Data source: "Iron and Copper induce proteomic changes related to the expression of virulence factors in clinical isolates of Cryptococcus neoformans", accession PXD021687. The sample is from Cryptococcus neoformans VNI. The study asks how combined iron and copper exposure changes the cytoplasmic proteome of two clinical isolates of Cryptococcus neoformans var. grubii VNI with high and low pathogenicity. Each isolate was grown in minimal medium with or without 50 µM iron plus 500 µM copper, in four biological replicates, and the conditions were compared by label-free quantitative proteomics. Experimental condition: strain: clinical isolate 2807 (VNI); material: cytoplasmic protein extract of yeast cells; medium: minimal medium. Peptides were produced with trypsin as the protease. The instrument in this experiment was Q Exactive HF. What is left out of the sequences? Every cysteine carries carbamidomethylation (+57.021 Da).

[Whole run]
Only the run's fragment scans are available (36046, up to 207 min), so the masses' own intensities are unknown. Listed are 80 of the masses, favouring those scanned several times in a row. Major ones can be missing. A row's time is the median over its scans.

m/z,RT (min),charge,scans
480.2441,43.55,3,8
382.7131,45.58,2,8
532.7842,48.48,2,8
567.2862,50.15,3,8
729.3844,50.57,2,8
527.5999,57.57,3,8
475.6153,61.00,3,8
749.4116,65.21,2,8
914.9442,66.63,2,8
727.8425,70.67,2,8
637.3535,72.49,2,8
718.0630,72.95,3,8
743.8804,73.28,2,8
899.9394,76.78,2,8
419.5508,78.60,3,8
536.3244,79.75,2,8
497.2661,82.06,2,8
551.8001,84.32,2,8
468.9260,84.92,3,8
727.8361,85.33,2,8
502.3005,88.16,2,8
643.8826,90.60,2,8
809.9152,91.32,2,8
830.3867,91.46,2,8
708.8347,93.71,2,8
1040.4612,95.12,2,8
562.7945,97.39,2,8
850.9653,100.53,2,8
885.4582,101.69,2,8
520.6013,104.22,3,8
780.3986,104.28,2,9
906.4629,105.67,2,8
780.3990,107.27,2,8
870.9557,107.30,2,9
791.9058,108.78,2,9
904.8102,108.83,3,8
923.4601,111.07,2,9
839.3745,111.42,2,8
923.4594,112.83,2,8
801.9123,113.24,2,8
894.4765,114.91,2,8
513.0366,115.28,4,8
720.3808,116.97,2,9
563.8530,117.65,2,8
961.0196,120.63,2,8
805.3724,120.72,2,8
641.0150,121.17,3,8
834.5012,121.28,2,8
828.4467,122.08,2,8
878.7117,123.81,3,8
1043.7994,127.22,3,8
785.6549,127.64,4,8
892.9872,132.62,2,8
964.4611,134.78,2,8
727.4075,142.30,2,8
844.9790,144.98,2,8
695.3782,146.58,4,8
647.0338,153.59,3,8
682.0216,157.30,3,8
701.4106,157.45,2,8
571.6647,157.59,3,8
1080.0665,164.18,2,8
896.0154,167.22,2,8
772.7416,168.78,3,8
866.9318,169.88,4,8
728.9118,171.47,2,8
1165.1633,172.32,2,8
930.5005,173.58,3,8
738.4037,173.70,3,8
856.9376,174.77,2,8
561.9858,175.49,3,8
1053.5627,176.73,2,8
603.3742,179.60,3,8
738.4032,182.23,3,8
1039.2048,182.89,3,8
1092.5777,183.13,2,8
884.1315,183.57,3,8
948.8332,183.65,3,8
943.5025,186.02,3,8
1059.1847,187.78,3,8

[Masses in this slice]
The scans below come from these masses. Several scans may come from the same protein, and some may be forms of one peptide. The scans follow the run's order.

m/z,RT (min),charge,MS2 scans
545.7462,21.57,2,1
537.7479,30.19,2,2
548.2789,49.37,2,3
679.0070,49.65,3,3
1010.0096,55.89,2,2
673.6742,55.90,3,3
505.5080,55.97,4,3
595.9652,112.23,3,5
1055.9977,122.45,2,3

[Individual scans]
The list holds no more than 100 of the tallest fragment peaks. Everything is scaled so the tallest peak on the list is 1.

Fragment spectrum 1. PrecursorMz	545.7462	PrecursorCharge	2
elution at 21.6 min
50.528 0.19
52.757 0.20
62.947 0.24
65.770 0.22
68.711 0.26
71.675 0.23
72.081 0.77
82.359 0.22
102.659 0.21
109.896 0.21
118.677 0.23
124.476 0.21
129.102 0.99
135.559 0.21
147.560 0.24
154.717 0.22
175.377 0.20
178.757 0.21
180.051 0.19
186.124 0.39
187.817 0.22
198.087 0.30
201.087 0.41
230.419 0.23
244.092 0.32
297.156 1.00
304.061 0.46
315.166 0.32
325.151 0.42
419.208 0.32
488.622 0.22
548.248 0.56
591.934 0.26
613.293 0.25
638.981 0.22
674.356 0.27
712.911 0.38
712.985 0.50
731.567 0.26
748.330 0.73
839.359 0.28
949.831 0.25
Fragment assignments: 419.208 is y3 +PM(ox)R; 548.248 is y4 +E; 748.330 is y6 +AE; 244.092 is b3 +EGG; 613.293 is y5-CH4SO; 325.151 is b4-H2O; 72.081 is imm. V
Call: EGGVAEEPM(ox)R
Confidence in the match: strong, 90%
Protein: Elongation factor 2 (CNAG_06840, J9VJJ6)

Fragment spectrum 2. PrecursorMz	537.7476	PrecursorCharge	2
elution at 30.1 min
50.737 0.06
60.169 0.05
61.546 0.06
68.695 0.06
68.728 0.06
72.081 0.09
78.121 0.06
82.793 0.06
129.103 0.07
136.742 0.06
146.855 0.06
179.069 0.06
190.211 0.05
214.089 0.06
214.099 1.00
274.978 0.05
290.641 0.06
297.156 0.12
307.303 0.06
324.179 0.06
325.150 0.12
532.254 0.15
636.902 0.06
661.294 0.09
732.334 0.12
Fragment assignments: 532.254 is y4; 661.294 is y5 +E; 732.334 is y6 +A; 325.150 is b4-H2O; 72.081 is imm. V
Call: EGGVAEEPMR
Confidence in the match: strong, 90%
Protein: Elongation factor 2 (CNAG_06840, J9VJJ6)

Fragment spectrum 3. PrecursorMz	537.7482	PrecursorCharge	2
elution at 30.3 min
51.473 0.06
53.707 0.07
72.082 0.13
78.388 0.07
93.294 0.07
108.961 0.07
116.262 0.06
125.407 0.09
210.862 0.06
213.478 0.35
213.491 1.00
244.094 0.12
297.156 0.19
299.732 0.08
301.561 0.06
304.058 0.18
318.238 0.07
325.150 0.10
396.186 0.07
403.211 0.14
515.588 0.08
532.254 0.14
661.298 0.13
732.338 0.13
The same precursor as scan 2 and at about the same time. Recurring here: that scan's y4, y5 and y6.
Fragment assignments: 403.211 is y3 +PMR; 532.254 is y4 +E; 661.298 is y5 +E; 732.338 is y6 +A; 244.094 is b3 +EGG; 325.150 is b4-H2O; 396.186 is b5-H2O; 72.082 is imm. V
Call: EGGVAEEPMR
Confidence in the match: very strong, 99%
Protein: Elongation factor 2 (CNAG_06840, J9VJJ6)

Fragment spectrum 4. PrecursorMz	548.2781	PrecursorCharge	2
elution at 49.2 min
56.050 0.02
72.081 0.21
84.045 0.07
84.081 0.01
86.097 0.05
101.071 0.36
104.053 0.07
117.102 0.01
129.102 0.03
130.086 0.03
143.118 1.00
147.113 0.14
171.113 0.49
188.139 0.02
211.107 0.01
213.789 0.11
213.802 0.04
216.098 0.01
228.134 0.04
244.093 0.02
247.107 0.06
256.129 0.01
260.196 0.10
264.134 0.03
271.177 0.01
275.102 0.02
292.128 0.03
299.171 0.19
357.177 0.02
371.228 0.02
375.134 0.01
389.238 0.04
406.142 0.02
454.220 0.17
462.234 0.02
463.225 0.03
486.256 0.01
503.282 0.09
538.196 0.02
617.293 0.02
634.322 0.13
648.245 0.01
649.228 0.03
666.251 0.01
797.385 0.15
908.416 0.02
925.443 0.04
Fragment assignments: 147.113 is y1 +K; 260.196 is y2 +I; 389.238 is y3 +E; 503.282 is y4 +N; 634.322 is y5 +M; 797.385 is y6 +Y; 925.443 is y7 +Q; 463.225 is y7++; 171.113 is b2 +AV; 299.171 is b3 +Q; 462.234 is b4 +Y; 129.102 is y1-H2O; 130.086 is y1-NH3; 371.228 is y3-H2O; 486.256 is y4-NH3; 617.293 is y5-NH3; 908.416 is y7-NH3; 454.220 is y7-H2O++; 143.118 is a2; 271.177 is a3; 216.098 is int NE-CO; 228.134 is int VQ; 244.093 is int NE; 264.134 is int QY-CO; 292.128 is int QY; 357.177 is int NEI; 375.134 is int MNE; 538.196 is int YMNE; 72.081 is imm. V; 84.045 is imm. E-H2O; 84.081 is imm. K-NH3; 86.097 is imm. L/I; 101.071 is imm. Q; 104.053 is imm. M
Call: AVQYMNEIK
Confidence in the match: very strong, 99%
Protein: Elongation factor 2 (CNAG_06840, J9VJJ6)

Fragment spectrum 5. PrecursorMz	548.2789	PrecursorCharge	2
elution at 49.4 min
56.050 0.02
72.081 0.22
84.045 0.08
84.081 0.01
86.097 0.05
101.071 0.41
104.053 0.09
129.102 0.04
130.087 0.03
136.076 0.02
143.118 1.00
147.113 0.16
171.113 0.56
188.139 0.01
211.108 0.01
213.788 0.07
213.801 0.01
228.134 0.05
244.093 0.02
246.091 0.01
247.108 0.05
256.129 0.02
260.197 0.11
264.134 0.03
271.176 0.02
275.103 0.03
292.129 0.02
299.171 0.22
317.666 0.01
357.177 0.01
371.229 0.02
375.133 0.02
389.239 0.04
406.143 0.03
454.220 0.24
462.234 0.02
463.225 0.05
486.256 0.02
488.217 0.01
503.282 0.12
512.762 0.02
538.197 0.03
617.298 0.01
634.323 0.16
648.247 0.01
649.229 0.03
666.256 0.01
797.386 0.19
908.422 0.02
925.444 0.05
The same precursor as scan 4 and at about the same time. Recurring here: that scan's y1, y2, y3, y4, y5, y6, y7 and y7++.
Fragment assignments: 147.113 is y1 +K; 260.197 is y2 +I; 389.239 is y3 +E; 503.282 is y4 +N; 634.323 is y5 +M; 317.666 is y5++; 797.386 is y6 +Y; 925.444 is y7 +Q; 463.225 is y7++; 512.762 is y8++ +V; 171.113 is b2 +AV; 299.171 is b3 +Q; 462.234 is b4 +Y; 129.102 is y1-H2O; 130.087 is y1-NH3; 371.229 is y3-H2O; 486.256 is y4-NH3; 617.298 is y5-NH3; 908.422 is y7-NH3; 454.220 is y7-H2O++; 143.118 is a2; 271.176 is a3; 228.134 is int VQ; 244.093 is int NE; 246.091 is int MN; 264.134 is int QY-CO; 292.129 is int QY; 357.177 is int NEI; 375.133 is int MNE; 488.217 is int MNEI; 538.197 is int YMNE; 72.081 is imm. V; 84.045 is imm. E-H2O; 84.081 is imm. K-NH3; 86.097 is imm. L/I; 101.071 is imm. Q; 104.053 is imm. M; 136.076 is imm. Y
Call: AVQYMNEIK
Confidence in the match: very strong, 99%
Protein: Elongation factor 2 (CNAG_06840, J9VJJ6)

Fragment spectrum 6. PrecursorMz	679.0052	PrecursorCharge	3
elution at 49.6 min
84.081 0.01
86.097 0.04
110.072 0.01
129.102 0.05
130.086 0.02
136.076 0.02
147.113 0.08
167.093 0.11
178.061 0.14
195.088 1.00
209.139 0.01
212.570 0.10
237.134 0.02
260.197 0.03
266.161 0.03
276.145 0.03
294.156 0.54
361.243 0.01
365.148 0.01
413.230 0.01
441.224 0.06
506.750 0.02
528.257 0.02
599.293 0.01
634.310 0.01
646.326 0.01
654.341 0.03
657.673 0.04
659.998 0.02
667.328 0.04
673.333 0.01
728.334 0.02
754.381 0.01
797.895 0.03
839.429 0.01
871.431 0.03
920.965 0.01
Fragment assignments: 147.113 is y1 +K; 260.197 is y2 +L; 361.243 is y3 +T; 654.341 is y11++; 754.381 is y13++ +AE; 797.895 is y14++ +S; 871.431 is y15++ +F; 920.965 is y16++ +V; 659.998 is y17+++ +H; 195.088 is b2 +GH; 294.156 is b3 +V; 441.224 is b4 +F; 528.257 is b5 +S; 599.293 is b6 +A; 728.334 is b7 +E; 506.750 is b9++ +QR; 634.310 is b12++ +PGT; 129.102 is y1-H2O; 130.086 is y1-NH3; 839.429 is y15-CH4SO++; 276.145 is b3-H2O; 167.093 is a2; 266.161 is a3; 413.230 is a4; 657.673 is p-CH4SO+++; 673.333 is p-NH3+++; 209.139 is int HV-CO; 237.134 is int HV; 84.081 is imm. K-NH3; 86.097 is imm. L/I; 110.072 is imm. H; 136.076 is imm. Y
Call: GHVFSAEQRPGTPM(ox)YTLK
Confidence in the match: very strong, 99%
Protein: Elongation factor 2 (CNAG_06840, J9VJJ6)

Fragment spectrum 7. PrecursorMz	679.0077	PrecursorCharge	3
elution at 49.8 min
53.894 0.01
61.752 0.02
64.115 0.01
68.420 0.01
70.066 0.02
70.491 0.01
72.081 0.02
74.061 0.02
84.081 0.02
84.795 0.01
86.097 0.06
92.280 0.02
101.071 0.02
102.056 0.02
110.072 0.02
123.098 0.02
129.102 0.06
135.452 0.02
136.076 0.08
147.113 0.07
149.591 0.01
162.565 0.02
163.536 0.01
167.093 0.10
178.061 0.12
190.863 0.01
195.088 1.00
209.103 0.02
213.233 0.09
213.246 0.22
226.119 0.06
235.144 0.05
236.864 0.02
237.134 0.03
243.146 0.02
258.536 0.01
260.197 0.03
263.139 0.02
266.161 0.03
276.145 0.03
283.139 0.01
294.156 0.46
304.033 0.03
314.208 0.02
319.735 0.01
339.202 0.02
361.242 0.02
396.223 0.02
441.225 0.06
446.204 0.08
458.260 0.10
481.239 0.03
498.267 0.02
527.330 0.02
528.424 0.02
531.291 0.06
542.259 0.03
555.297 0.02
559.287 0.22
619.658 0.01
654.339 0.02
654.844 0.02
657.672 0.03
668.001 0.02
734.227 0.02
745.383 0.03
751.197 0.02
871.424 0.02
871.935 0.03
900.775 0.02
Same precursor as scan 6 and at about the same time. Recurring here: that scan's b2, b3, b4, y1, y2, y3, y11++ and y15++.
Fragment assignments: 147.113 is y1 +K; 74.061 is y1++; 260.197 is y2 +L; 361.242 is y3 +T; 654.339 is y11++; 871.424 is y15++; 195.088 is b2 +GH; 294.156 is b3 +V; 441.225 is b4 +F; 129.102 is y1-H2O; 745.383 is y13-H2O++; 276.145 is b3-H2O; 167.093 is a2; 266.161 is a3; 657.672 is p-CH4SO+++; 237.134 is int HV; 70.066 is imm. P; 72.081 is imm. V; 84.081 is imm. K-NH3; 86.097 is imm. L/I; 101.071 is imm. Q; 102.056 is imm. E; 110.072 is imm. H; 136.076 is imm. Y; 654.844 is y11++ isotope
Call: GHVFSAEQRPGTPM(ox)YTLK
Confidence in the match: strong, 90%
Protein: Elongation factor 2 (CNAG_06840, J9VJJ6)

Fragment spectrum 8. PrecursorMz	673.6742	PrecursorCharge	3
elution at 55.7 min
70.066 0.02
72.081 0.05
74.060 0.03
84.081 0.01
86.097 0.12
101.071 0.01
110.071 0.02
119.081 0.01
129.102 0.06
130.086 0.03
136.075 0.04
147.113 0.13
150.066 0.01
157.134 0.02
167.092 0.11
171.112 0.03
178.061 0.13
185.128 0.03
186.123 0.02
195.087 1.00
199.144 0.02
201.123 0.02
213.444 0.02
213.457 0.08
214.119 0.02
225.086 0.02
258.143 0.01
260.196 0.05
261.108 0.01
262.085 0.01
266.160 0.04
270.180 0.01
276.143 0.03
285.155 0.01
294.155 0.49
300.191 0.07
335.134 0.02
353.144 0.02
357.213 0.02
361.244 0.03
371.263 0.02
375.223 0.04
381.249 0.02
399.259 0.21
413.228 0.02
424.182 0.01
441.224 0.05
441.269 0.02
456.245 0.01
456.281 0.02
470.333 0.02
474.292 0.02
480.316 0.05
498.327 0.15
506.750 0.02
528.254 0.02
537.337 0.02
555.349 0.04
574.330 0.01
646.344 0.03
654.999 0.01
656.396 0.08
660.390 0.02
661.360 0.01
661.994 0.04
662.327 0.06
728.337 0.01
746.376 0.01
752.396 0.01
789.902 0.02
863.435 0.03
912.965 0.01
Relative to scan 6, this peptide measures about 15.99 Da lighter. Shared peaks include that scan's b3, b4, b5, b7, b9++, y1, y2 and y3. Shifted by that mass, divided by the ion's charge: that scan's y11++ to 646.344, y13++ to 746.376, y14++ to 789.902, y15++ to 863.435, y16++ to 912.965.
Fragment assignments: 147.113 is y1 +K; 74.060 is y1++; 260.196 is y2 +L; 361.244 is y3 +T; 752.396 is y6 +PMY; 646.344 is y11++; 746.376 is y13++ +AE; 789.902 is y14++ +S; 863.435 is y15++ +F; 912.965 is y16++ +V; 195.087 is b2 +GH; 294.155 is b3 +V; 441.224 is b4 +F; 528.254 is b5 +S; 728.337 is b7 +AE; 506.750 is b9++ +QR; 129.102 is y1-H2O; 130.086 is y1-NH3; 276.143 is b3-H2O; 167.092 is a2; 266.160 is a3; 413.228 is a4; 70.066 is imm. P; 72.081 is imm. V; 84.081 is imm. K-NH3; 86.097 is imm. L/I; 101.071 is imm. Q; 110.071 is imm. H; 136.075 is imm. Y
Call: GHVFSAEQRPGTPMYTLK
Confidence in the match: very strong, 99%
Protein: Elongation factor 2 (CNAG_06840, J9VJJ6)

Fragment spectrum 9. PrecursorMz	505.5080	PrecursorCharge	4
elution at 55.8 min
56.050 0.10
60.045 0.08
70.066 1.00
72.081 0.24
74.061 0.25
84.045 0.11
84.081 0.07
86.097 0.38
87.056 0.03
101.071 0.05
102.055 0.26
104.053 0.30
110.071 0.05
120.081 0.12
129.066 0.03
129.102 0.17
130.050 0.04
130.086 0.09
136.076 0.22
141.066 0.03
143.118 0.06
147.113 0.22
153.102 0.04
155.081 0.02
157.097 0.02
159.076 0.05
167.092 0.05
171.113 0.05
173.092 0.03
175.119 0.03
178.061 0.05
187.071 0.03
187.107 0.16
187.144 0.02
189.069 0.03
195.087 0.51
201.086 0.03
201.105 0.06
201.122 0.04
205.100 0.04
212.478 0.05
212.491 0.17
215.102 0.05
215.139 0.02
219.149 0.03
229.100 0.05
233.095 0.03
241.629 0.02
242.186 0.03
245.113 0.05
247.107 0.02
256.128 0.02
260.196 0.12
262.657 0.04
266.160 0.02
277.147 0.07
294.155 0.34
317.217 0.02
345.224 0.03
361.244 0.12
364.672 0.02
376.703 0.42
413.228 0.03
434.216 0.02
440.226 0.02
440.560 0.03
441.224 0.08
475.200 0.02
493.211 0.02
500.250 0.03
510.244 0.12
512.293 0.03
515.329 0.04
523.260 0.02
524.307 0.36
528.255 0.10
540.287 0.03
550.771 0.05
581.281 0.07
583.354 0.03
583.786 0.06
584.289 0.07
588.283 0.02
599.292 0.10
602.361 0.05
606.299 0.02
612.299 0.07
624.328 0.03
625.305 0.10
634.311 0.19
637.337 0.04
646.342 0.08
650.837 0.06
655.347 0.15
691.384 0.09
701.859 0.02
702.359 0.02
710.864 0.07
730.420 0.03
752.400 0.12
The same neutral mass as scan 8, at another charge and at about the same time. Recurring here: that scan's b4, b5, y1, y1++, y2, y3, y6 and y11++.
Fragment assignments: 147.113 is y1 +K; 74.061 is y1++; 260.196 is y2 +L; 361.244 is y3 +T; 524.307 is y4 +Y; 262.657 is y4++; 655.347 is y5 +M; 752.400 is y6 +P; 376.703 is y6++; 646.342 is y11++; 710.864 is y12++ +E; 195.087 is b2 +GH; 294.155 is b3 +V; 441.224 is b4 +F; 528.255 is b5 +S; 599.292 is b6 +A; 364.672 is b7++ +E; 583.786 is b11++; 634.311 is b12++ +T; 129.102 is y1-H2O; 130.086 is y1-NH3; 242.186 is y2-H2O; 637.337 is y5-H2O; 701.859 is y12-H2O++; 510.244 is b5-H2O; 581.281 is b6-H2O; 625.305 is b12-H2O++; 167.092 is a2; 266.160 is a3; 413.228 is a4; 141.066 is int SA-H2O; 155.081 is int PG; 159.076 is int SA; 173.092 is int AE-CO; 187.144 is int TL-CO; 201.086 is int AE; 201.105 is int PM-CO; 215.139 is int TL; 229.100 is int PM; 256.128 is int PGT; 493.211 is int TPMY; 606.299 is int PMYTL; 60.045 is imm. S; 70.066 is imm. P; 72.081 is imm. V; 84.045 is imm. E-H2O; 84.081 is imm. K-NH3; 86.097 is imm. L/I; 101.071 is imm. Q; 102.055 is imm. E; 104.053 is imm. M; 110.071 is imm. H; 120.081 is imm. F; 136.076 is imm. Y; 584.289 is b11++ isotope; 702.359 is y12-H2O++ isotope
Call: GHVFSAEQRPGTPMYTLK
Confidence in the match: very strong, 99%
Protein: Elongation factor 2 (CNAG_06840, J9VJJ6)

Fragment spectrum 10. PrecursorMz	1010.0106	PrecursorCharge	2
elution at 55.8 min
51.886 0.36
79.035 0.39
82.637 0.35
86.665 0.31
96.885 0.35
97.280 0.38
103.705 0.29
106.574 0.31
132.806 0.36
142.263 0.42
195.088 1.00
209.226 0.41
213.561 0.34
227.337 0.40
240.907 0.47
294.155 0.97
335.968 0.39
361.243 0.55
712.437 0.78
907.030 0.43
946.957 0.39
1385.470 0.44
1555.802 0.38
Same neutral mass as scan 9, in a different charge state and at about the same time. Recurring here: that scan's b2, b3 and y3.
Fragment assignments: 361.243 is y3 +TLK; 195.088 is b2 +GH; 294.155 is b3 +V
Call: GHVFSAEQRPGTPMYTLK
Confidence in the match: weak, 60%
Could also be: anything else (weak, 40%)
Protein: Elongation factor 2 (CNAG_06840, J9VJJ6), if the peptide is right

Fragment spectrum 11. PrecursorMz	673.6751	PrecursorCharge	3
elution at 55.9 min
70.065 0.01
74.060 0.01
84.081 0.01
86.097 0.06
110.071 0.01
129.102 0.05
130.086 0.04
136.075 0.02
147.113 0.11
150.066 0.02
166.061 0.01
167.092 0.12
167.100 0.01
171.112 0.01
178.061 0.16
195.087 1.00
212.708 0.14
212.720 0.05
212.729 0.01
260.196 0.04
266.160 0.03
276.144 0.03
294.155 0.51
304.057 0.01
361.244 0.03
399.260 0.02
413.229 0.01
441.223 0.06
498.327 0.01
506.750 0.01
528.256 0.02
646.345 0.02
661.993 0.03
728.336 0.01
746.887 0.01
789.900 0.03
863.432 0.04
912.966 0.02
Same neutral mass as scan 9, at another charge and at about the same time. The peaks in common include scan 9's b3, b4, b5, y1, y1++, y2, y3 and y11++.
Fragment assignments: 147.113 is y1 +K; 74.060 is y1++; 260.196 is y2 +L; 361.244 is y3 +T; 646.345 is y11++; 789.900 is y14++ +SAE; 863.432 is y15++ +F; 912.966 is y16++ +V; 195.087 is b2 +GH; 294.155 is b3 +V; 441.223 is b4 +F; 528.256 is b5 +S; 728.336 is b7 +AE; 506.750 is b9++ +QR; 129.102 is y1-H2O; 130.086 is y1-NH3; 276.144 is b3-H2O; 167.092 is a2; 266.160 is a3; 413.229 is a4; 70.065 is imm. P; 84.081 is imm. K-NH3; 86.097 is imm. L/I; 110.071 is imm. H; 136.075 is imm. Y
Call: GHVFSAEQRPGTPMYTLK
Confidence in the match: very strong, 99%
Protein: Elongation factor 2 (CNAG_06840, J9VJJ6)

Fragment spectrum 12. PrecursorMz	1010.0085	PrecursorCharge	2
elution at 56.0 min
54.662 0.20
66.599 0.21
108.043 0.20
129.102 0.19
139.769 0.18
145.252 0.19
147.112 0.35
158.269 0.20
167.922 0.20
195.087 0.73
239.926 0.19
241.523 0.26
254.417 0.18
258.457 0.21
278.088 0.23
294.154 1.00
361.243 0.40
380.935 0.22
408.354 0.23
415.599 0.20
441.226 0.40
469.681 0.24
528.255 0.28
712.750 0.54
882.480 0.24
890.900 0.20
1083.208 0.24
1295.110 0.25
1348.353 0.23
Same neutral mass as scan 9, in a different charge state and at about the same time. Recurring here: scan 9's b2, b3, b4, b5, y1 and y3.
Fragment assignments: 147.112 is y1 +K; 361.243 is y3 +TL; 195.087 is b2 +GH; 294.154 is b3 +V; 441.226 is b4 +F; 528.255 is b5 +S; 129.102 is y1-H2O
Call: GHVFSAEQRPGTPMYTLK
Confidence in the match: strong, 90%
Protein: Elongation factor 2 (CNAG_06840, J9VJJ6)

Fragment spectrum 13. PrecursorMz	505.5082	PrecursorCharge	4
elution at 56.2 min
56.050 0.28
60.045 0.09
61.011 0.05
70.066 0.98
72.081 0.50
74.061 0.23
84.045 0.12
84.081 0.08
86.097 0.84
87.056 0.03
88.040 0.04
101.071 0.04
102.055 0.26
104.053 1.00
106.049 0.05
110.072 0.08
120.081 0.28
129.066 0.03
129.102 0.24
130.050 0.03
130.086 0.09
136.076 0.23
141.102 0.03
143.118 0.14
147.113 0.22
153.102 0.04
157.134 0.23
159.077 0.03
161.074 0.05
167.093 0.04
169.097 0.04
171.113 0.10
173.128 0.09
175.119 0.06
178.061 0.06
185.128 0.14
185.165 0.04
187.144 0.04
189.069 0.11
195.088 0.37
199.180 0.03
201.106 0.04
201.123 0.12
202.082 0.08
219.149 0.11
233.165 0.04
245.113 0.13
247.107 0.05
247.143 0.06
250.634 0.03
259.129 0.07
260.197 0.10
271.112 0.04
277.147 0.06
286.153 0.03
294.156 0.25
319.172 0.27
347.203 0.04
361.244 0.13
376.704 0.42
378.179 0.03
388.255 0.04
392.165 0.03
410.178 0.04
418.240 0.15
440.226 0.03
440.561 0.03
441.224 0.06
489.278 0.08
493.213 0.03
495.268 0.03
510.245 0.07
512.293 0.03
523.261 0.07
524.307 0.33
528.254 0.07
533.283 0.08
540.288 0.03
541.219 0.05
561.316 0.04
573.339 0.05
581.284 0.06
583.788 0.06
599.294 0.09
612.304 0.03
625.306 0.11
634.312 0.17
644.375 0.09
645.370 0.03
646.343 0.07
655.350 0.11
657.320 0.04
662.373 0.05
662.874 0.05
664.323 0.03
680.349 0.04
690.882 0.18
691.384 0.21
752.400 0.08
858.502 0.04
Same neutral mass as scan 11, at another charge and at about the same time. Shared peaks include that scan's b3, b4, b5, y1, y1++, y2, y3 and y11++.
Fragment assignments: 147.113 is y1 +K; 74.061 is y1++; 260.197 is y2 +L; 361.244 is y3 +T; 524.307 is y4 +Y; 655.350 is y5 +M; 752.400 is y6 +P; 376.704 is y6++; 646.343 is y11++; 195.088 is b2 +GH; 294.156 is b3 +V; 441.224 is b4 +F; 528.254 is b5 +S; 599.294 is b6 +A; 583.788 is b11++; 634.312 is b12++ +T; 129.102 is y1-H2O; 130.086 is y1-NH3; 319.172 is y5-H2O++; 510.245 is b5-H2O; 581.284 is b6-H2O; 625.306 is b12-H2O++; 167.093 is a2; 159.077 is int SA; 219.149 is int VF-CO; 247.143 is int VF; 392.165 is int PMY; 493.213 is int TPMY; 60.045 is imm. S; 70.066 is imm. P; 72.081 is imm. V; 84.045 is imm. E-H2O; 84.081 is imm. K-NH3; 86.097 is imm. L/I; 101.071 is imm. Q; 102.055 is imm. E; 104.053 is imm. M; 110.072 is imm. H; 120.081 is imm. F; 136.076 is imm. Y
Call: GHVFSAEQRPGTPMYTLK
Confidence in the match: very strong, 99%
Protein: Elongation factor 2 (CNAG_06840, J9VJJ6)
Another precursor seems to contribute: MGGASHITIAANAGIK, charge 3, m/z 504.60; its peaks: 189.069 is b2; 388.255 is y4; 541.219 is b6; 573.339 is y6; 644.375 is y7; 858.502 is y9

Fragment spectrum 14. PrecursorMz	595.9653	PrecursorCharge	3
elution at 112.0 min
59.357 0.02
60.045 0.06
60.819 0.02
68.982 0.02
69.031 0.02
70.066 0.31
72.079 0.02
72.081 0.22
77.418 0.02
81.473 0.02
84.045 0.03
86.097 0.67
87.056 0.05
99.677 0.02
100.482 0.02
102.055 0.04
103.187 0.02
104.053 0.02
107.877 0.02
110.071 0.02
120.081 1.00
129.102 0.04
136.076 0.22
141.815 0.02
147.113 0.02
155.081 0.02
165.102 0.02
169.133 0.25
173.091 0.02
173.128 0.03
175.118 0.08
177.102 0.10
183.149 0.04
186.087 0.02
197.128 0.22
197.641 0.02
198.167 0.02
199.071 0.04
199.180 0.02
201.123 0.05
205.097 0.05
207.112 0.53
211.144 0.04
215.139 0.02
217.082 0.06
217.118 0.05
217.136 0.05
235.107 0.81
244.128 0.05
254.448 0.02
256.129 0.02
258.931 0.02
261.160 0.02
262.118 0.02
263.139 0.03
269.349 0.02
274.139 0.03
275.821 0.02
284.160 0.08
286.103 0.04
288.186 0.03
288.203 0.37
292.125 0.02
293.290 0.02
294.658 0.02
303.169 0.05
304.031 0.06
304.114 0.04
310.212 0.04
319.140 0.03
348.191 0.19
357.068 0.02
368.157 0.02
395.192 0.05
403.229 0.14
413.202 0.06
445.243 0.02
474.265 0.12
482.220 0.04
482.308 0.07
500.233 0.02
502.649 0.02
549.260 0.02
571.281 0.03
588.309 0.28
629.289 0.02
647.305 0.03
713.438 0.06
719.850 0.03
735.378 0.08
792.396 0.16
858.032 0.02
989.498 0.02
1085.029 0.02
Fragment assignments: 175.118 is y1 +R; 288.203 is y2 +L; 403.229 is y3 +D; 474.265 is y4 +A; 588.309 is y5 +N; 294.658 is y5++; 735.378 is y6 +F; 792.396 is y7 +G; 719.850 is y13++; 235.107 is b2 +AY; 348.191 is b3 +L; 445.243 is b4 +P; 571.281 is y5-NH3; 207.112 is a2; 169.133 is int PV-CO; 177.102 is int FG-CO; 183.149 is int LP-CO; 186.087 is int NA; 197.128 is int PV; 199.071 is int SE-H2O; 205.097 is int FG; 211.144 is int LP; 217.082 is int SE; 262.118 is int FN; 284.160 is int PVS; 286.103 is int SES-H2O; 304.114 is int SES; 310.212 is int LPV; 319.140 is int GFN; 413.202 is int PVSE; 500.233 is int PVSES; 647.305 is int PVSESF; 60.045 is imm. S; 70.066 is imm. P; 72.081 is imm. V; 84.045 is imm. E-H2O; 86.097 is imm. L/I; 87.056 is imm. N; 102.055 is imm. E; 120.081 is imm. F; 136.076 is imm. Y
Call: AYLPVSESFGFNADLR
Confidence in the match: very strong, 99%
Protein: Elongation factor 2 (CNAG_06840, J9VJJ6)

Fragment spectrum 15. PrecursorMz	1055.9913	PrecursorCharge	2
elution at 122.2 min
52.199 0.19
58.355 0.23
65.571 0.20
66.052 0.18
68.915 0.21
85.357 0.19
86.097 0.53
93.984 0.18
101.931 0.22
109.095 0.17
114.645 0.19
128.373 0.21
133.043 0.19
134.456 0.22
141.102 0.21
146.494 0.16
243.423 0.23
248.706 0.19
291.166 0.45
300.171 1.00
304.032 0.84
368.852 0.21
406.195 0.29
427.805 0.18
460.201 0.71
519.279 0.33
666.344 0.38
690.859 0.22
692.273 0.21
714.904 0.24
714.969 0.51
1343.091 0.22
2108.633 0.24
Fragment assignments: 291.166 is y3 +GSK; 406.195 is y4 +D; 519.279 is y5 +L; 666.344 is y6 +F; 300.171 is b2 +IW; 460.201 is b3 +C; 86.097 is imm. L/I; 133.043 is imm. C(cam)
Call: IWCFGPDTTGPNVFLDGSK
Confidence in the match: strong, 90%
Protein: Elongation factor 2 (CNAG_06840, J9VJJ6)

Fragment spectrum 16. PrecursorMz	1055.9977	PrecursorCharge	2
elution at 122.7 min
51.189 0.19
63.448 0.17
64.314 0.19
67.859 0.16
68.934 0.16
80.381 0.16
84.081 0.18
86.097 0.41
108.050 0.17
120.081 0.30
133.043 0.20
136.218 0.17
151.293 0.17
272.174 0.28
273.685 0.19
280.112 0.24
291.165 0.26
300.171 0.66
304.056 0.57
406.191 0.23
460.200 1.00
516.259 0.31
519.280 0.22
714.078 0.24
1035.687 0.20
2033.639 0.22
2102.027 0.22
Same precursor as scan 15 and at about the same time. Shared peaks include scan 15's b2, b3, y3, y4 and y5.
Fragment assignments: 291.165 is y3 +GSK; 406.191 is y4 +D; 519.280 is y5 +L; 300.171 is b2 +IW; 460.200 is b3 +C; 272.174 is a2; 84.081 is imm. K-NH3; 86.097 is imm. L/I; 120.081 is imm. F; 133.043 is imm. C(cam)
Call: IWCFGPDTTGPNVFLDGSK
Confidence in the match: strong, 90%
Protein: Elongation factor 2 (CNAG_06840, J9VJJ6)

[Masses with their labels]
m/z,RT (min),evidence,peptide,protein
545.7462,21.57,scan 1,EGGVAEEPM(ox)R,Elongation factor 2 (J9VJJ6)
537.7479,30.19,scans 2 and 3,EGGVAEEPMR,Elongation factor 2 (J9VJJ6)
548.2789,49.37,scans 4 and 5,AVQYMNEIK,Elongation factor 2 (J9VJJ6)
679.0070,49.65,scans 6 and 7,GHVFSAEQRPGTPM(ox)YTLK,Elongation factor 2 (J9VJJ6)
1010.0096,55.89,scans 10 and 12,GHVFSAEQRPGTPMYTLK,Elongation factor 2 (J9VJJ6)
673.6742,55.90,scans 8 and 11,GHVFSAEQRPGTPMYTLK,Elongation factor 2 (J9VJJ6)
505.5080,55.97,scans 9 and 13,GHVFSAEQRPGTPMYTLK,Elongation factor 2 (J9VJJ6)
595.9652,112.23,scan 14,AYLPVSESFGFNADLR,Elongation factor 2 (J9VJJ6)
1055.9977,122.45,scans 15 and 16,IWCFGPDTTGPNVFLDGSK,Elongation factor 2 (J9VJJ6)

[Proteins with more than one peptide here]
- Scans 1, 2, 3, 4, 5, 6, 7, 8, 9, 11, 12, 13, 14, 15 and 16: 5 peptides of Elongation factor 2 (CNAG_06840, J9VJJ6). These scans cover residues 629-656, 669-678 and 748-781 of its 838 residues. Scan 10 may belong here too.